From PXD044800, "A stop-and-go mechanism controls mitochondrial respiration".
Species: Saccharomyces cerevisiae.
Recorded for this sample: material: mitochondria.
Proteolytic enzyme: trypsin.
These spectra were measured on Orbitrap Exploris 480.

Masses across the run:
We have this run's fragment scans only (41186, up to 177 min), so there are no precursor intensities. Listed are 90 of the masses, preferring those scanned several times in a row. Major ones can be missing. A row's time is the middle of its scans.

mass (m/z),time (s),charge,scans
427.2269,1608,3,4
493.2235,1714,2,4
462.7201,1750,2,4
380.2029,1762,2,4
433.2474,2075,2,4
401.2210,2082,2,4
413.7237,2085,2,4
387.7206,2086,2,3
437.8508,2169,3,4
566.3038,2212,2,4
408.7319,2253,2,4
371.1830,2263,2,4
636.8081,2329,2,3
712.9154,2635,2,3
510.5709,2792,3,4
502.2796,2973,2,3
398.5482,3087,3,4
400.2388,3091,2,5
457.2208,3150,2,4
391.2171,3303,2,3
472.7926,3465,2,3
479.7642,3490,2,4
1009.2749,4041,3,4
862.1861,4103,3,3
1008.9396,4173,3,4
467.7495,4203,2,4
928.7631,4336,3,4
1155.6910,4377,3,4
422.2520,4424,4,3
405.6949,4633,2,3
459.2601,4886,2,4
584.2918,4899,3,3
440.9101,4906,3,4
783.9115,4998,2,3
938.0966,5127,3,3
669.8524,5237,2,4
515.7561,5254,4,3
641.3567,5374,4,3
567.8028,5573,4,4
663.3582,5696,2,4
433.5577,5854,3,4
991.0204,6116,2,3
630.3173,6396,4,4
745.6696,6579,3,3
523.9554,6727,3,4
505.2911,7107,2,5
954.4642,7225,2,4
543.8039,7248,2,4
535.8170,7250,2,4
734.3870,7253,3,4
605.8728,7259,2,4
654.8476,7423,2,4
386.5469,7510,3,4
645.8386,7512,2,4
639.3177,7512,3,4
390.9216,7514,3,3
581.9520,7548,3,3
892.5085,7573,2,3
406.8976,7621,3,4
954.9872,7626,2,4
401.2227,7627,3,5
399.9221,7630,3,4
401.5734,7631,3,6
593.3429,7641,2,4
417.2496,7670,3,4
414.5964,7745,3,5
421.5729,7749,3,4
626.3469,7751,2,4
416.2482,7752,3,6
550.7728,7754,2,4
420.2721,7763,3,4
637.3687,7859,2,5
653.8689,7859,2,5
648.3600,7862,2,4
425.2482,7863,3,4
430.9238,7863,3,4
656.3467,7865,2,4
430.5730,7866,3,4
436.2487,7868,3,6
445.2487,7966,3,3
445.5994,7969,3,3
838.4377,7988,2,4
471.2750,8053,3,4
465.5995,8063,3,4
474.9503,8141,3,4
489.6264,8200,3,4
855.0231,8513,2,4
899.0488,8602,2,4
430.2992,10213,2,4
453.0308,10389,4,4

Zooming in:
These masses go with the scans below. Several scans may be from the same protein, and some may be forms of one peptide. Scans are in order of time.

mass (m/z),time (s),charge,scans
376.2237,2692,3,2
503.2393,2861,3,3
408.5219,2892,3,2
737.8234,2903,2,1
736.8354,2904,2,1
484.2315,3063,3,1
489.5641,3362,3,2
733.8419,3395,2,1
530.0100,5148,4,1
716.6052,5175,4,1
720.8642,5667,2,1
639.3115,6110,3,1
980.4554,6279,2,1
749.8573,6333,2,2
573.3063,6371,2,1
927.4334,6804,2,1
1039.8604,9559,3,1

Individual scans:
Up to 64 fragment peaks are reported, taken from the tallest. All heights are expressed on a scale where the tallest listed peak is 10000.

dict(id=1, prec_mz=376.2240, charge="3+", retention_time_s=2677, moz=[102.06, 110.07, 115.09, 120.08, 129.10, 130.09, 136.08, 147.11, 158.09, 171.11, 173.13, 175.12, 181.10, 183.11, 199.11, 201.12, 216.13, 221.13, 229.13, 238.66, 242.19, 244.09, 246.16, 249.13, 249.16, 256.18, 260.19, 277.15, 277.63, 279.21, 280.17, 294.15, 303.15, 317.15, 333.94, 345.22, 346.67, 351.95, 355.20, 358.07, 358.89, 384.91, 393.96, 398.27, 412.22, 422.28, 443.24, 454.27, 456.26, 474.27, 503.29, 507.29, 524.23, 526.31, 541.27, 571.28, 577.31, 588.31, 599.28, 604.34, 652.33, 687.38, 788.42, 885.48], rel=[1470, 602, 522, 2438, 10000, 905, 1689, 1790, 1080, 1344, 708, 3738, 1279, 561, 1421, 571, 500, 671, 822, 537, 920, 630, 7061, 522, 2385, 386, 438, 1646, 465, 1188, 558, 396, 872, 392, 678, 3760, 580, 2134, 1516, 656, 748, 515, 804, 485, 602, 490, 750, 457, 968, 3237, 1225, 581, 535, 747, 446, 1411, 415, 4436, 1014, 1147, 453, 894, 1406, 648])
Candidate peptides: {"LKPTVNEVAR": "99%"}
Assigned peaks: imm. E at 102.06 | y1-NH3 at 158.09 | y1 at 175.12 | y2-NH3 at 229.13 | b2 at 242.19 | y2 at 246.16 | y3 at 345.22 | int(PTVN) at 412.22 | b4-H2O at 422.28 | y8 2+ at 443.24 | y4-H2O at 456.26 | y4 at 474.27 | y9 2+ at 507.29 | y5-NH3 at 571.28 | y5 at 588.31 | y6 at 687.38 | y7 at 788.42 | y8 at 885.48

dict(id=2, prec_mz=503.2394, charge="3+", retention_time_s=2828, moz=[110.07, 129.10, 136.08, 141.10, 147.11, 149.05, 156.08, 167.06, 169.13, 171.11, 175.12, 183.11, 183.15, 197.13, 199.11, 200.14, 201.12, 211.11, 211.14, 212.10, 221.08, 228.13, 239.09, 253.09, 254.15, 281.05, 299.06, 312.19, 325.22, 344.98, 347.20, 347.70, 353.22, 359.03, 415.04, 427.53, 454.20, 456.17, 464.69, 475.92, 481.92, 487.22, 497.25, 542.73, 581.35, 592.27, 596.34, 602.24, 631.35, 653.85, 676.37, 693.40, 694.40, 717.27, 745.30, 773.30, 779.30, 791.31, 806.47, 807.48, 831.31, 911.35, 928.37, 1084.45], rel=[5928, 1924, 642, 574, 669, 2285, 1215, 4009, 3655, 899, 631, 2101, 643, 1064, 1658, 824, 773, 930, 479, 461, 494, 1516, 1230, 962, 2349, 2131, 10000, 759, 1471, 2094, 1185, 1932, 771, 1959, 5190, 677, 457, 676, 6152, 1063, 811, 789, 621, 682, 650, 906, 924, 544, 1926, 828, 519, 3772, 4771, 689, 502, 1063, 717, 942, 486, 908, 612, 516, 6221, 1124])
Candidate peptides: {"LNPVGVPNDDHH(cam)H": "40%", "LNPVGVPNDDH(cam)HH": "35%", "other": "25%"}
Assigned peaks (best match): imm. H at 110.07 | y1 at 156.08 | a2 at 200.14 | b2-NH3 at 211.11 | b2 at 228.13 | int(PVG) at 254.15 | int(PVGV) at 353.22 | y11 3+ at 427.53 | y7-NH3 2+ at 456.17 | y7 2+ at 464.69 | y3 at 487.22 | y9 2+ at 542.73 | y4 at 602.24 | y5 at 717.27 | int(PNDDHH(cam)) at 773.30 | y6 at 831.31 | y7 at 928.37 | y9 at 1084.45

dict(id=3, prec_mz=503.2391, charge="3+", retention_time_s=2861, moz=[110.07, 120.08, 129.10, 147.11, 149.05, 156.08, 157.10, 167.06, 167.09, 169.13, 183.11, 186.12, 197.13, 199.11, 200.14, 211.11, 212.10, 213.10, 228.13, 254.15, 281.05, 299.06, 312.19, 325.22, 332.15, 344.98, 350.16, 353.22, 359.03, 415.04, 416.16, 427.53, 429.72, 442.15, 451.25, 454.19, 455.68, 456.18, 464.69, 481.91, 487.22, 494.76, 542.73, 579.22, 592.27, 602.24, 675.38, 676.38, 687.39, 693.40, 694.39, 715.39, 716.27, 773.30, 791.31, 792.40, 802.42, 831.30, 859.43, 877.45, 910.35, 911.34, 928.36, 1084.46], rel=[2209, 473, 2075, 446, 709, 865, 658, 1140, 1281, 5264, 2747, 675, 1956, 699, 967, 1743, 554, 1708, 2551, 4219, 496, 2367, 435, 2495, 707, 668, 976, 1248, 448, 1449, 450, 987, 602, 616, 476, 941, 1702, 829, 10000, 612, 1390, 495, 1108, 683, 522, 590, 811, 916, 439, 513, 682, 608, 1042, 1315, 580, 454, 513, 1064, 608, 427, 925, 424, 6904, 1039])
Candidate peptides: {"LNPVGVPNDDHHH(cam)": "65%", "LNPVGVPNDDHH(cam)H": "10%", "other": "25%"}
Assigned peaks (best match): imm. H at 110.07 | int(VG-CO) at 129.10 | int(VG) at 157.10 | int(PV-CO) at 169.13 | int(PV) at 197.13 | a2 at 200.14 | b2-NH3 at 211.11 | int(NP) at 212.10 | y1 at 213.10 | b2 at 228.13 | int(PVG) at 254.15 | y2-H2O at 332.15 | y2 at 350.16 | int(PVGV) at 353.22 | y6 2+ at 416.16 | y11 3+ at 427.53 | y7-H2O 2+ at 455.68 | y7-NH3 2+ at 456.18 | y7 2+ at 464.69 | y3 at 487.22 | y9 2+ at 542.73 | int(PNDDH) at 579.22 | y10 2+ at 592.27 | y4 at 602.24 | int(PNDDHH) at 716.27 | y7-H2O at 910.35 | y7-NH3 at 911.34 | y7 at 928.36 | y9 at 1084.46

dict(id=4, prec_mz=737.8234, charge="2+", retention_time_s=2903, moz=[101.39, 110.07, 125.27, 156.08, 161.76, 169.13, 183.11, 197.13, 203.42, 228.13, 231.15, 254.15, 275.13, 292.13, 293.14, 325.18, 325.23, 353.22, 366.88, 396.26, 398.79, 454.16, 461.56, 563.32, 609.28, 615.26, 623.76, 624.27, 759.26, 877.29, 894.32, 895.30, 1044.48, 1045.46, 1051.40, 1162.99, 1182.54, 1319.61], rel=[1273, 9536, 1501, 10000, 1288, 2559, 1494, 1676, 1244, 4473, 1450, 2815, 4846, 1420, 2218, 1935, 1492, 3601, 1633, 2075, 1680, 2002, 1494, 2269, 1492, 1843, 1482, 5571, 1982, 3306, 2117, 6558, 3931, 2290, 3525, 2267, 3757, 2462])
Candidate peptides: {"LNPVGVPNDDHHH with an aluminium ion in place of three protons (+23.958 Da) (unlocalised)": "90%"}
Assigned peaks: imm. H at 110.07 | y1 at 156.08 | int(PV-CO) at 169.13 | int(PV) at 197.13 | b2 at 228.13 | int(PVG) at 254.15 | y2-H2O at 275.13 | y2 at 293.14 | b3 at 325.18 | int(PVGV) at 353.22 | b6-NH3 at 563.32 | y11-H2O 2+ at 615.26 | y11 2+ at 624.27 | y7-H2O at 877.29 | y7 at 895.30 | b10 at 1045.46 | y9 at 1051.40

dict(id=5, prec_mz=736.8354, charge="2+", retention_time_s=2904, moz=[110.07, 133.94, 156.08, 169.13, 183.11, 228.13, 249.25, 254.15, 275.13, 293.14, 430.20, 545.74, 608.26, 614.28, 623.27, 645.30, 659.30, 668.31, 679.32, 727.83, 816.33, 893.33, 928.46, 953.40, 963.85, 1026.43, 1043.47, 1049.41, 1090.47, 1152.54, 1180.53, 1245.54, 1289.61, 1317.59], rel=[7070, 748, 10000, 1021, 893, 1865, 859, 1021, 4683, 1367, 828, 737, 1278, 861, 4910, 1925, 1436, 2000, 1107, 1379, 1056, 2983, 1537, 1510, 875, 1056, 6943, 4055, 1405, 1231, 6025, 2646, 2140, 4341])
Compared with scan 4, the neutral mass is about 1.98 Da lighter. Shared peaks include that scan's b2, y1 and y2. Moved by the same mass, divided by the ion's charge: that scan's b10 to 1043.47, y7 to 893.33, y9 to 1049.41, y11 2+ to 623.27.
Candidate peptides: {"LNPVGVPNDDHHH + a sodium ion in place of a proton (+21.982 Da) (site open)": "90%"}
Assigned peaks: imm. H at 110.07 | y1 at 156.08 | b2 at 228.13 | int(PVG) at 254.15 | y2-H2O at 275.13 | y2 at 293.14 | y3 at 430.20 | y11-H2O 2+ at 614.28 | y11 2+ at 623.27 | b12 2+ at 659.30 | parent-H2O 2+ at 727.83 | y7 at 893.33 | b9 at 928.46 | b10-NH3 at 1026.43 | b10 at 1043.47 | y9 at 1049.41 | a11 at 1152.54 | b11 at 1180.53 | y11 at 1245.54 | a12 at 1289.61 | b12 at 1317.59

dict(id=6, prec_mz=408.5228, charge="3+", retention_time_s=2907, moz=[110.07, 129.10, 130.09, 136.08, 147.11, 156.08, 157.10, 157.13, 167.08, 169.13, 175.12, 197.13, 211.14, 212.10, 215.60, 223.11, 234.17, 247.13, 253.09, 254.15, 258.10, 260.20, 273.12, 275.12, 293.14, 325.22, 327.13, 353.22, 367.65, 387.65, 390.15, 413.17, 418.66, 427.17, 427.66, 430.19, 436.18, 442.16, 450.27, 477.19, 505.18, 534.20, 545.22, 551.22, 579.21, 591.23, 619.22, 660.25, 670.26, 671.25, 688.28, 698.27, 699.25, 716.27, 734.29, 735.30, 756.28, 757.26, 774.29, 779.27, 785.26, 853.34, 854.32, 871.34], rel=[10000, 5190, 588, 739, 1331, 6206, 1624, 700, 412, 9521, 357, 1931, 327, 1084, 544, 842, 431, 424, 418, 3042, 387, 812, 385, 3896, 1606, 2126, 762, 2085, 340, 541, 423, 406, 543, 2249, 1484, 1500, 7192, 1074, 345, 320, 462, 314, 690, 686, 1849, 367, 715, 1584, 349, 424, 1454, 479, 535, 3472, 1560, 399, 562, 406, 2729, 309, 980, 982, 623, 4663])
Compared with scan 5, this peptide measures about 249.11 Da lighter. Recurring here: scan 5's y1, y2 and y3.
Candidate peptides: {"PVGVPNDDHHH": "99%"}
Assigned peaks: imm. H at 110.07 | int(VG-CO) at 129.10 | y1 at 156.08 | int(VG) at 157.10 | a2 at 169.13 | b2 at 197.13 | int(PN) at 212.10 | y3 2+ at 215.60 | int(DH) at 253.09 | b3 at 254.15 | y4 2+ at 273.12 | y2-H2O at 275.12 | y2 at 293.14 | a4 at 325.22 | int(PND) at 327.13 | b4 at 353.22 | y6 2+ at 387.65 | int(DHH) at 390.15 | y7-H2O 2+ at 427.17 | y7-NH3 2+ at 427.66 | y3 at 430.19 | y7 2+ at 436.18 | int(PNDD) at 442.16 | b5 at 450.27 | int(DDHH) at 505.18 | y4 at 545.22 | int(PNDDH) at 579.21 | y5 at 660.25 | int(PNDDHH) at 716.27 | y6-H2O at 756.28 | y6-NH3 at 757.26 | y6 at 774.29 | y7-H2O at 853.34 | y7-NH3 at 854.32 | y7 at 871.34

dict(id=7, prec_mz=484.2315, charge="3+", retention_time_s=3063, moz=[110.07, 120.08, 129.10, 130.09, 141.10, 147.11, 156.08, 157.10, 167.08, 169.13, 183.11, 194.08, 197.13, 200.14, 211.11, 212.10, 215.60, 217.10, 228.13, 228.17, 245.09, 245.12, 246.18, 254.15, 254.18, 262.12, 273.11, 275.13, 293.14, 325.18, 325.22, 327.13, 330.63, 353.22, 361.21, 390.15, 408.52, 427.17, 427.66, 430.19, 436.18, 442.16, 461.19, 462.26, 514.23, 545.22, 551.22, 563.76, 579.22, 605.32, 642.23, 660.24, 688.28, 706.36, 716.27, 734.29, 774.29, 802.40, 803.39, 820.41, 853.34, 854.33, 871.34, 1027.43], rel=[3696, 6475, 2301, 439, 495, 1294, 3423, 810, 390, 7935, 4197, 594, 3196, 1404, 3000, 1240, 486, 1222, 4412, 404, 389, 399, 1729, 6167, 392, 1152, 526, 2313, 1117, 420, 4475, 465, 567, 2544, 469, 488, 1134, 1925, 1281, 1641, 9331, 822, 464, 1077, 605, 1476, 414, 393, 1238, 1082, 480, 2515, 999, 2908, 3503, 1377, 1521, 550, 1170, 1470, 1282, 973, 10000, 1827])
Relative to scan 5, this peptide measures about 21.98 Da lighter. The peaks in common include scan 5's b2, y1, y2 and y3. Moved by the same mass: scan 5's y7 to 871.34, y9 to 1027.43.
Candidate peptides: {"LNPVGVPNDDHHH": "99%"}
Assigned peaks: imm. H at 110.07 | int(VG-CO) at 129.10 | y1 at 156.08 | int(VG) at 157.10 | int(PV-CO) at 169.13 | int(PV) at 197.13 | a2 at 200.14 | b2-NH3 at 211.11 | int(NP) at 212.10 | y3 2+ at 215.60 | b2 at 228.13 | int(PVG) at 254.15 | y4 2+ at 273.11 | y2-H2O at 275.13 | y2 at 293.14 | int(PND) at 327.13 | y5 2+ at 330.63 | int(PVGV) at 353.22 | int(DHH) at 390.15 | y11 3+ at 408.52 | y7-H2O 2+ at 427.17 | y7-NH3 2+ at 427.66 | y3 at 430.19 | y7 2+ at 436.18 | int(PNDD) at 442.16 | y4 at 545.22 | y10 2+ at 563.76 | int(PNDDH) at 579.22 | y5 at 660.24 | int(PNDDHH) at 716.27 | y6 at 774.29 | y7-H2O at 853.34 | y7 at 871.34 | y9 at 1027.43

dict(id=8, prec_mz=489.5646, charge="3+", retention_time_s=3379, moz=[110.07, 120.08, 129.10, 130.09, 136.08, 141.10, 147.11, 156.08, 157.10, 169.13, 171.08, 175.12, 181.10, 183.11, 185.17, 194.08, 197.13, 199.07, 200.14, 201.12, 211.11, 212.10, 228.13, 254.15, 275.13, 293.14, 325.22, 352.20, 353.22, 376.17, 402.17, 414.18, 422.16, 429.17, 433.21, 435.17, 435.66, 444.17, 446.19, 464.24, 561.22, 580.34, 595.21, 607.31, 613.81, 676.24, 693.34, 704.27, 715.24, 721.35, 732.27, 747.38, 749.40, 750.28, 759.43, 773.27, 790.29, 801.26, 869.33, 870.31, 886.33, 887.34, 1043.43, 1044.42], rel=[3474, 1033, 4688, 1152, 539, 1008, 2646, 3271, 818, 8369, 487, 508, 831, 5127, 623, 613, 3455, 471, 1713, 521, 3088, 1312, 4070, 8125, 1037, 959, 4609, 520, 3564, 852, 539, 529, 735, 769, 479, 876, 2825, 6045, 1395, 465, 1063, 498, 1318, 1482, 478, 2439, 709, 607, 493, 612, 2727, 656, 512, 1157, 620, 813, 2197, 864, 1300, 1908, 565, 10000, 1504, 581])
Relative to scan 7, this peptide measures about 16.00 Da heavier. Recurring here: that scan's b2, y1 and y2. Shifted by that mass: that scan's y3 to 446.19, y4 to 561.22, y5 to 676.24, y6 to 790.29, y7 to 887.34.
Candidate peptides: {"LNPVGVPNDDH(ox)HH": "75%", "other": "25%"}
Assigned peaks: imm. H at 110.07 | int(VG-CO) at 129.10 | y1 at 156.08 | int(VG) at 157.10 | int(PV-CO) at 169.13 | int(PV) at 197.13 | a2 at 200.14 | b2-NH3 at 211.11 | int(NP) at 212.10 | b2 at 228.13 | int(PVG) at 254.15 | y2-H2O at 275.13 | y2 at 293.14 | int(PVGV) at 353.22 | y7-H2O 2+ at 435.17 | y7-NH3 2+ at 435.66 | y7 2+ at 444.17 | y3 at 446.19 | b5-NH3 at 464.24 | y4 at 561.22 | b6 at 580.34 | int(PNDDH(ox)) at 595.21 | y5 at 676.24 | int(PNDDH(ox)H) at 732.27 | y6-NH3 at 773.27 | y6 at 790.29 | y7-H2O at 869.33 | y7-NH3 at 870.31 | y7 at 887.34 | y9 at 1043.43

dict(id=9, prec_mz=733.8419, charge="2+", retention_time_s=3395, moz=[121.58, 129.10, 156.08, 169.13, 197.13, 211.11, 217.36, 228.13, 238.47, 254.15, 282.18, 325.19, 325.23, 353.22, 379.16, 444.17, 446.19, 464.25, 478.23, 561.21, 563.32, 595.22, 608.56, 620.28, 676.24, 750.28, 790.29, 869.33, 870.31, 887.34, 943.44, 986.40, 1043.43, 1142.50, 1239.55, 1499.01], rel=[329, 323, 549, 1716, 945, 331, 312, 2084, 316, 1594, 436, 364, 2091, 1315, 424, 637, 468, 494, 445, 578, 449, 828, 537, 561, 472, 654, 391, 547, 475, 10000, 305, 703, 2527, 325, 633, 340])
Candidate peptides: {"LNPVGVPNDDH(ox)HH": "35%", "LNPVGVPNDDHH(ox)H": "35%", "other": "30%"}
Assigned peaks (best match): y1 at 156.08 | int(PV-CO) at 169.13 | int(PV) at 197.13 | b2-NH3 at 211.11 | b2 at 228.13 | int(PVG) at 254.15 | b3 at 325.19 | int(PVGV) at 353.22 | y7 2+ at 444.17 | y3 at 446.19 | b5-NH3 at 464.25 | y4 at 561.21 | b6-NH3 at 563.32 | y11 2+ at 620.28 | y5 at 676.24 | y6 at 790.29 | y7-H2O at 869.33 | y7-NH3 at 870.31 | y7 at 887.34 | y8 at 986.40 | y9 at 1043.43 | y10 at 1142.50 | y11 at 1239.55

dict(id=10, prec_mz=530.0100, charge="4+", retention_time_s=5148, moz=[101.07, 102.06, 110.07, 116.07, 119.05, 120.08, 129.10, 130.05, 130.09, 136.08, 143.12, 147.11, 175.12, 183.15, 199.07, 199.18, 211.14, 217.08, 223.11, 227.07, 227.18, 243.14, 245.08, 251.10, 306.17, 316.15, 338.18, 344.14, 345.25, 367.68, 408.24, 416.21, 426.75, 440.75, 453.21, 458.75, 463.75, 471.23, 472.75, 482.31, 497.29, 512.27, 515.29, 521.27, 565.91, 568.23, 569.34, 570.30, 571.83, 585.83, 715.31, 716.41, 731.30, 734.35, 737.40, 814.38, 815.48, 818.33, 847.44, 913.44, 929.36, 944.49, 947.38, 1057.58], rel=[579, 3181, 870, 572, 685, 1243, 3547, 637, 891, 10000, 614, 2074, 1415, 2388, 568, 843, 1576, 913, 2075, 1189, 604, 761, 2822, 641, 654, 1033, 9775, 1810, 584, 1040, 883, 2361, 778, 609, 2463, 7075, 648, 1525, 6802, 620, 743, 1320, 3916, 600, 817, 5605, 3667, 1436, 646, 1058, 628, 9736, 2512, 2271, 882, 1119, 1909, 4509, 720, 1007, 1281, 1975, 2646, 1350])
Candidate peptides: {"KGTM(ox)K(cam)DPIIIESYDDYR": "55%", "KGTM(ox)KD(cam)PIIIESYDDYR": "15%", "other": "30%"}
Assigned peaks (best match): imm. E at 102.06 | imm. Y at 136.08 | y1 at 175.12 | int(PI-CO) at 183.15 | int(ES-H2O) at 199.07 | int(II-CO) at 199.18 | int(PI) at 211.14 | int(ES) at 217.08 | int(SY-CO) at 223.11 | int(II) at 227.18 | int(IE) at 243.14 | int(SY) at 251.10 | y2 at 338.18 | b6 2+ at 367.68 | b7 2+ at 416.21 | y3 at 453.21 | b8-H2O 2+ at 463.75 | b8 2+ at 472.75 | y4 at 568.23 | b10 2+ at 585.83 | y5 at 731.30 | b6 at 734.35 | b7-NH3 at 814.38 | y6 at 818.33 | y7-H2O at 929.36 | b8 at 944.49 | y7 at 947.38 | b9 at 1057.58

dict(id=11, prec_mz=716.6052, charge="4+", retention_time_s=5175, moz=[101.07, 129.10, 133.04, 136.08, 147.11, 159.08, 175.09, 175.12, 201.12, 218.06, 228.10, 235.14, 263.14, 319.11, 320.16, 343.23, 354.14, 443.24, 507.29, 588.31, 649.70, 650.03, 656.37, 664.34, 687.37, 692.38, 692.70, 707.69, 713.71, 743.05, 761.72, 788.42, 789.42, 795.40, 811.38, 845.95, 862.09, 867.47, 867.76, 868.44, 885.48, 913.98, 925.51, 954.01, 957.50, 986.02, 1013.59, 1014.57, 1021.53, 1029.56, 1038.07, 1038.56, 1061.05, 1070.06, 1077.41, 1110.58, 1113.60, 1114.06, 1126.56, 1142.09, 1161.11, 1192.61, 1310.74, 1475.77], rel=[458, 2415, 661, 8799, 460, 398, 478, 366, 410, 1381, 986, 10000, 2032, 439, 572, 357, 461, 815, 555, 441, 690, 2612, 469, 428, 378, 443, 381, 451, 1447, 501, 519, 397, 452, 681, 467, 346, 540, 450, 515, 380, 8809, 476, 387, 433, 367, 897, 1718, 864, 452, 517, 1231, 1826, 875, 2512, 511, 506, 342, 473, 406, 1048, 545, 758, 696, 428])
Compared with scan 1, this peptide measures about 1736.74 Da heavier. Recurring here: scan 1's y1, y5, y6, y7, y8, y8 2+ and y9 2+.
Candidate peptides: {"YVGC(cam)TGSPAGSHTIM(ox)W(ox)LKPTVNEVAR": "70%", "other": "30%"}
Assigned peaks: imm. C(cam) at 133.04 | imm. Y at 136.08 | int(TG) at 159.08 | y1 at 175.12 | int(TV) at 201.12 | int(GC(cam)) at 218.06 | a2 at 235.14 | b2 at 263.14 | int(GC(cam)T) at 319.11 | b3 at 320.16 | y8 2+ at 443.24 | y9 2+ at 507.29 | y5 at 588.31 | y11-NH3 2+ at 656.37 | y6 at 687.37 | y19 3+ at 713.71 | y21 3+ at 761.72 | y7 at 788.42 | y22 3+ at 795.40 | y8-H2O at 867.47 | y24 3+ at 867.76 | y8-NH3 at 868.44 | y8 at 885.48 | y15 2+ at 913.98 | y17-CH4SO 2+ at 954.01 | y16 2+ at 957.50 | y17 2+ at 986.02 | y9 at 1013.59 | y18 2+ at 1021.53 | y19-H2O 2+ at 1061.05 | y19 2+ at 1070.06 | y21 2+ at 1142.09 | y22 2+ at 1192.61 | y11-H2O at 1310.74 | y12 at 1475.77

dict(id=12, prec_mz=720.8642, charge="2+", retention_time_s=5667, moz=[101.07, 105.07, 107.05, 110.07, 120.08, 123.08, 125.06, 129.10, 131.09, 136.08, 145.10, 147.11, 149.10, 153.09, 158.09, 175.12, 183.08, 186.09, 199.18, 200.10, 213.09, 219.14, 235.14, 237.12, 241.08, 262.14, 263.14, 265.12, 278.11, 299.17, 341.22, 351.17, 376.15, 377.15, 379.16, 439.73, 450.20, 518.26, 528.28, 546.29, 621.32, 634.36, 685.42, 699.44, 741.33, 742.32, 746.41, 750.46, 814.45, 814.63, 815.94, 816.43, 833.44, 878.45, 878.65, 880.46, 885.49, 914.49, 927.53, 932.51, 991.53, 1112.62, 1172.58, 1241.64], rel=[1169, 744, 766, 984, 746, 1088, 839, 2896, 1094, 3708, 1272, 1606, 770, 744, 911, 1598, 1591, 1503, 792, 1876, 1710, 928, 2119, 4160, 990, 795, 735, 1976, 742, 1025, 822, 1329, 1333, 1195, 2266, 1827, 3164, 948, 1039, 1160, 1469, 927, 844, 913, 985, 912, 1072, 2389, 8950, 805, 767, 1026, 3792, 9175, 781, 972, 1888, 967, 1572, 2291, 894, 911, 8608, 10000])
Candidate peptides: {"TYNALPM(ox)GLIM(ox)GK": "99%"}
Assigned peaks: y1-H2O at 129.10 | imm. Y at 136.08 | y1 at 147.11 | a2 at 237.12 | b2 at 265.12 | int(NAL) at 299.17 | y3 at 351.17 | b3 at 379.16 | y8 2+ at 439.73 | b4 at 450.20 | int(PM(ox)GLI) at 528.28 | y6 at 634.36 | y8-CH4SO at 814.45 | y8 at 878.45 | y9-CH4SO at 927.53 | y9 at 991.53

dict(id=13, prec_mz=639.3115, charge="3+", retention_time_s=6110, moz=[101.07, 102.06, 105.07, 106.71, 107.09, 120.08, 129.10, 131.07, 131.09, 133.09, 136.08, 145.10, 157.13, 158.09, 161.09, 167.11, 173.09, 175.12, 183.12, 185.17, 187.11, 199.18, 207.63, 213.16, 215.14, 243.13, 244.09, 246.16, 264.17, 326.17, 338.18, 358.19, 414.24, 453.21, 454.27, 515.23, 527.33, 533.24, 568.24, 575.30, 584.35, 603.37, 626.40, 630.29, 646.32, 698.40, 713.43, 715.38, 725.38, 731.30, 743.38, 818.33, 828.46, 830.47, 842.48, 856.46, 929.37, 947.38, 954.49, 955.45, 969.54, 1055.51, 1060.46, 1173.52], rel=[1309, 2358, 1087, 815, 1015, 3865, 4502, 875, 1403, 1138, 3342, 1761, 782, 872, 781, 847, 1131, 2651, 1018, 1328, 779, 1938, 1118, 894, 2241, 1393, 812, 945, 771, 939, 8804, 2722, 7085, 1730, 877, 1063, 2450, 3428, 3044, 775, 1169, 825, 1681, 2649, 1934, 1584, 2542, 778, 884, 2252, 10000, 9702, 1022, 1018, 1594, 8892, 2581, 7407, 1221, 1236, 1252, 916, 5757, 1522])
Candidate peptides: {"GTMKDPIIIESYDDYR": "99%"}
Assigned peaks: imm. E at 102.06 | imm. Y at 136.08 | y1-NH3 at 158.09 | y1 at 175.12 | int(IE-CO) at 215.14 | int(IE) at 243.13 | int(DPI) at 326.17 | y2 at 338.18 | y3 at 453.21 | int(KDPI) at 454.27 | b5-H2O at 515.23 | b5 at 533.24 | y4 at 568.24 | b6 at 630.29 | a7 at 715.38 | y5 at 731.30 | b7 at 743.38 | y6 at 818.33 | a8 at 828.46 | b8 at 856.46 | y7-H2O at 929.37 | y7 at 947.38 | b9 at 969.54 | y8 at 1060.46

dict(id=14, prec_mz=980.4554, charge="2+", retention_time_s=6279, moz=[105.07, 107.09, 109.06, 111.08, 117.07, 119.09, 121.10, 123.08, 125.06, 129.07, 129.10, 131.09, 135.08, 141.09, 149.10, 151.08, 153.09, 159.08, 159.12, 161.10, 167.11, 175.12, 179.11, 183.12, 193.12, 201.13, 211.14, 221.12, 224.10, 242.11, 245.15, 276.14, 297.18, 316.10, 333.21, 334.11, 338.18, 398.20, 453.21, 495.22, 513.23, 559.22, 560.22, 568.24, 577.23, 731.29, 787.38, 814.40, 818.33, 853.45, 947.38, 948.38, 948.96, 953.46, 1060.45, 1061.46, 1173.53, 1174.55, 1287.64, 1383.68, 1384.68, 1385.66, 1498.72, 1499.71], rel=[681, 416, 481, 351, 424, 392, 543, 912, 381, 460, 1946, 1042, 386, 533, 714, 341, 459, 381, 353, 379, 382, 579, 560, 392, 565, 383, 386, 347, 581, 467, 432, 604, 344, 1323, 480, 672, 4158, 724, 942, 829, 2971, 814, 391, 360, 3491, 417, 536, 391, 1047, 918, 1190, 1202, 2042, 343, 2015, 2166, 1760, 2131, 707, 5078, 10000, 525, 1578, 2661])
Relative to scan 13, the neutral mass is about 43.98 Da heavier. Recurring here: that scan's y1, y2, y3, y4, y5, y6, y7 and y8. Shifted by that mass: scan 13's b5 to 577.23, b7 to 787.38.
Candidate peptides: {"(fo)-GTM(ox)KDPIIIESYDDYR": "85%", "other": "15%"}
Assigned peaks: a2 at 159.08 | y1 at 175.12 | b3-H2O at 316.10 | b3 at 334.11 | y2 at 338.18 | b4-CH4SO at 398.20 | y3 at 453.21 | b5-CH4SO at 513.23 | b5-H2O at 559.22 | y4 at 568.24 | b5 at 577.23 | y5 at 731.29 | b7 at 787.38 | y6 at 818.33 | y7 at 947.38 | y7 M+1 at 948.38 | y8 at 1060.45 | y8 M+1 at 1061.46 | y9 at 1173.53 | y11 at 1383.68 | y12 at 1498.72

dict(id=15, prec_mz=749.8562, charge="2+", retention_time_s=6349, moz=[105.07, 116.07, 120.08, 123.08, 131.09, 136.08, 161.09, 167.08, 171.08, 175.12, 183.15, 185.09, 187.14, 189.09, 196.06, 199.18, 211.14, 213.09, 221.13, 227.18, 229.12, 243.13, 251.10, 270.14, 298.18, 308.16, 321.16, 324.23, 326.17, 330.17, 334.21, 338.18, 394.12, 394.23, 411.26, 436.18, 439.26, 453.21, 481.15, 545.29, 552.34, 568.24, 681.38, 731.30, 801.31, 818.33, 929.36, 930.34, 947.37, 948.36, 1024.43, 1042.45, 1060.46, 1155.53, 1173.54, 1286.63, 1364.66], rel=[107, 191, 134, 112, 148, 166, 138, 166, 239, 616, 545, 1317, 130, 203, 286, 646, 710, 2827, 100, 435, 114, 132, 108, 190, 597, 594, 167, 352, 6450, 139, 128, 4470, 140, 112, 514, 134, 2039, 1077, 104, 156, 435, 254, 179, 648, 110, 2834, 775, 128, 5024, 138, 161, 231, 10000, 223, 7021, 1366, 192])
Relative to scan 13, this peptide measures about 417.21 Da lighter. The peaks in common include scan 13's y1, y2, y3, y4, y5, y6, y7 and y8. Moved by the same mass: scan 13's b7 to 326.17 (b3 here), b9 to 552.34 (b5 here).
Candidate peptides: {"DPIIIESYDDYR": "99%"}
Assigned peaks: imm. Y at 136.08 | y1 at 175.12 | int(PI-CO) at 183.15 | a2 at 185.09 | int(II-CO) at 199.18 | int(PI) at 211.14 | b2 at 213.09 | int(II) at 227.18 | int(IE) at 243.13 | int(SY) at 251.10 | a3 at 298.18 | b3-H2O at 308.16 | y2-NH3 at 321.16 | int(PII) at 324.23 | b3 at 326.17 | int(IES) at 330.17 | y2 at 338.18 | int(YDD) at 394.12 | a4 at 411.26 | y3-NH3 at 436.18 | b4 at 439.26 | y3 at 453.21 | int(SYDD) at 481.15 | b5 at 552.34 | y4 at 568.24 | b6 at 681.38 | y5 at 731.30 | y6 at 818.33 | y7-H2O at 929.36 | y7-NH3 at 930.34 | y7 at 947.37 | y8-H2O at 1042.45 | y8 at 1060.46 | y9-H2O at 1155.53 | y9 at 1173.54 | y10 at 1286.63

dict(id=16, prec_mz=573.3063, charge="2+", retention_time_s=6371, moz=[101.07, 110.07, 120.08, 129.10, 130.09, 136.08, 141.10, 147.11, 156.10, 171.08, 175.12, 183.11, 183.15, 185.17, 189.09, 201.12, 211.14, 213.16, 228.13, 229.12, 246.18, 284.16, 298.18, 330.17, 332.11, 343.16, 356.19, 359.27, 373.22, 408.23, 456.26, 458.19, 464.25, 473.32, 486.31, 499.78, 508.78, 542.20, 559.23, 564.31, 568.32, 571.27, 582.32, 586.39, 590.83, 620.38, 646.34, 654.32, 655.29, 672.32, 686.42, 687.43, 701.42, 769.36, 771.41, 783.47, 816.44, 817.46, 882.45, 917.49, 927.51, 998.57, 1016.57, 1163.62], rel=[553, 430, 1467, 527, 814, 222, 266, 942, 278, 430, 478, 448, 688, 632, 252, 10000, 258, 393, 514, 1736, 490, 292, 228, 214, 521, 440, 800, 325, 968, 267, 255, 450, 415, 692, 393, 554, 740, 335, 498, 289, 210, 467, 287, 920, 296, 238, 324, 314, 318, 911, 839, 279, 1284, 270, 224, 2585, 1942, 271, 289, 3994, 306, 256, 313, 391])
Candidate peptides: {"DLTDDINLVK": "99%"}
Assigned peaks: y1-H2O at 129.10 | y1-NH3 at 130.09 | y1 at 147.11 | int(LV-CO) at 185.17 | a2 at 201.12 | int(LV) at 213.16 | int(IN) at 228.13 | b2 at 229.12 | y2 at 246.18 | b3 at 330.17 | int(TDD) at 332.11 | int(DIN) at 343.16 | y3 at 359.27 | int(DDIN) at 458.19 | b5-H2O at 542.20 | y5 at 586.39 | b6-H2O at 655.29 | y6 at 701.42 | y7 at 816.44 | y8 at 917.49

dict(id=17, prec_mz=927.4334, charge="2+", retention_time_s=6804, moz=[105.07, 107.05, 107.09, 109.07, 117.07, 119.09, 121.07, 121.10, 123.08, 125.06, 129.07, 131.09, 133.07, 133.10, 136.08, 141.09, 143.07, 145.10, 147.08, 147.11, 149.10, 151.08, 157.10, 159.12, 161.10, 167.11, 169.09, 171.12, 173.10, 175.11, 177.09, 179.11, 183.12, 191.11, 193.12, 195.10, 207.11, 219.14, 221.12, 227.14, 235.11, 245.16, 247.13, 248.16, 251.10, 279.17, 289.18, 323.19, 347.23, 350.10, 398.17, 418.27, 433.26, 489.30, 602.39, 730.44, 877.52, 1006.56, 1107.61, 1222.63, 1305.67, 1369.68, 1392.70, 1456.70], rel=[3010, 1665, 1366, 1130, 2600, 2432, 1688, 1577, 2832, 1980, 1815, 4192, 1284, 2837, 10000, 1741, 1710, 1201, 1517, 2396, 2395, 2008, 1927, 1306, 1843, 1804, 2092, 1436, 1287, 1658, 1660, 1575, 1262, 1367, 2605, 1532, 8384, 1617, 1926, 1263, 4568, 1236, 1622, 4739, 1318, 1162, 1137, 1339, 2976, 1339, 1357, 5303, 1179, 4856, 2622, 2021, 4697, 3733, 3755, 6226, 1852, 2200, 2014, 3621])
Candidate peptides: {"SFYSM(ox)DTEFQLAAVTK": "99%"}
Assigned peaks: imm. Y at 136.08 | y1 at 147.11 | a2 at 207.11 | b2 at 235.11 | y2 at 248.16 | int(YS) at 251.10 | y3 at 347.23 | int(SM(ox)D) at 350.10 | b3 at 398.17 | y4 at 418.27 | y5 at 489.30 | y6 at 602.39 | y7 at 730.44 | y8 at 877.52 | y9 at 1006.56 | y10 at 1107.61 | y11 at 1222.63 | y12-CH4SO at 1305.67 | y12 at 1369.68 | y13-CH4SO at 1392.70 | y13 at 1456.70

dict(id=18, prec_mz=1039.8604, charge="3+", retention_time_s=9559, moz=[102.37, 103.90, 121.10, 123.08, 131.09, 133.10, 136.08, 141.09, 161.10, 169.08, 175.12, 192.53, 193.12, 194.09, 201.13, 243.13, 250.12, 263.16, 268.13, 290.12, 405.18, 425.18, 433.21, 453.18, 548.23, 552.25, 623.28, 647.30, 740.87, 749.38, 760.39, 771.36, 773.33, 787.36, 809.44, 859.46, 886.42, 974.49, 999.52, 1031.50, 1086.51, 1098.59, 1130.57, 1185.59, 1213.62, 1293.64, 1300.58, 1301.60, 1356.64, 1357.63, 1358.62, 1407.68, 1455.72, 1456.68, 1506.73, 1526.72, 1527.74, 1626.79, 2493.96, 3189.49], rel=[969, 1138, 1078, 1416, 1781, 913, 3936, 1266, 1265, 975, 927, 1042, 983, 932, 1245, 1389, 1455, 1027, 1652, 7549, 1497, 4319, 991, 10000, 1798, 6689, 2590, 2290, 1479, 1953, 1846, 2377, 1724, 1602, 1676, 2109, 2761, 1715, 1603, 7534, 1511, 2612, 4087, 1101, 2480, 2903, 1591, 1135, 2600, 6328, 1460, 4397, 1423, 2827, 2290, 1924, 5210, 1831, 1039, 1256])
Candidate peptides: {"VTGM(ox)PGDLVLVDPSTIVNYVGDVLVDEER": "99%"}
Assigned peaks: imm. Y at 136.08 | b4 at 405.18 | y3 at 433.21 | y4 at 548.23 | y5 at 647.30 | y6 at 760.39 | b8 at 787.36 | y7 at 859.46 | b9 at 886.42 | y8 at 974.49 | b10 at 999.52 | y9 at 1031.50 | b11 at 1098.59 | y10 at 1130.57 | b12 at 1213.62 | y11 at 1293.64 | y12 at 1407.68 | y13 at 1506.73

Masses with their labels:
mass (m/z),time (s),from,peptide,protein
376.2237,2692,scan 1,LKPTVNEVAR,COX4
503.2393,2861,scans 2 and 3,LNPVGVPNDDHHH(cam) (uncertain),"COX4, if the peptide is right"
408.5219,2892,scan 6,PVGVPNDDHHH,COX4
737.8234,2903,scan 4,"LNPVGVPNDDHHH and an aluminium ion in place of three protons (+23.958 Da), position not fixed by the fragments",COX4
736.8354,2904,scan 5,LNPVGVPNDDHHH with a sodium ion in place of a proton (+21.982 Da); the site is not settled,COX4
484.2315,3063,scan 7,LNPVGVPNDDHHH,COX4
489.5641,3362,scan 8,LNPVGVPNDDH(ox)HH (uncertain),"COX4, if the peptide is right"
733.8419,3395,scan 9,LNPVGVPNDDH(ox)HH (only a guess),"COX4, if the peptide is right"
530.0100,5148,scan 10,KGTM(ox)K(cam)DPIIIESYDDYR (uncertain),"COX4, if the peptide is right"
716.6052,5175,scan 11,YVGC(cam)TGSPAGSHTIM(ox)W(ox)LKPTVNEVAR (uncertain),"COX4, if the peptide is right"
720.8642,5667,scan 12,TYNALPM(ox)GLIM(ox)GK,IMP1
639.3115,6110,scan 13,GTMKDPIIIESYDDYR,COX4
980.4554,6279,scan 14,(fo)-GTM(ox)KDPIIIESYDDYR,COX4
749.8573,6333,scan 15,DPIIIESYDDYR,COX4
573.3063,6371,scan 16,DLTDDINLVK,MSS51
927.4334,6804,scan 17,SFYSM(ox)DTEFQLAAVTK,MSS51
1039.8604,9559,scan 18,VTGM(ox)PGDLVLVDPSTIVNYVGDVLVDEER,IMP1

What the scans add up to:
- Scans 1, 4, 5, 6, 7, 13, 14 and 15: 5 peptides of Cytochrome c oxidase subunit 4, mitochondrial (COX4, P04037). These scans cover residues 92-107, 124-133 and 143-155 of its 155 residues. Scans 2, 3, 8, 9, 10 and 11 may belong here too.
- Scans 12 and 18: 2 peptides of Mitochondrial inner membrane protease subunit 1 (IMP1, P28627). These scans cover residues 86-114 and 141-153 of its 190 residues.
- Scans 16 and 17: 2 peptides of Protein MSS51, mitochondrial (MSS51, P32335). These scans cover residues 169-184 and 373-382 of its 436 residues.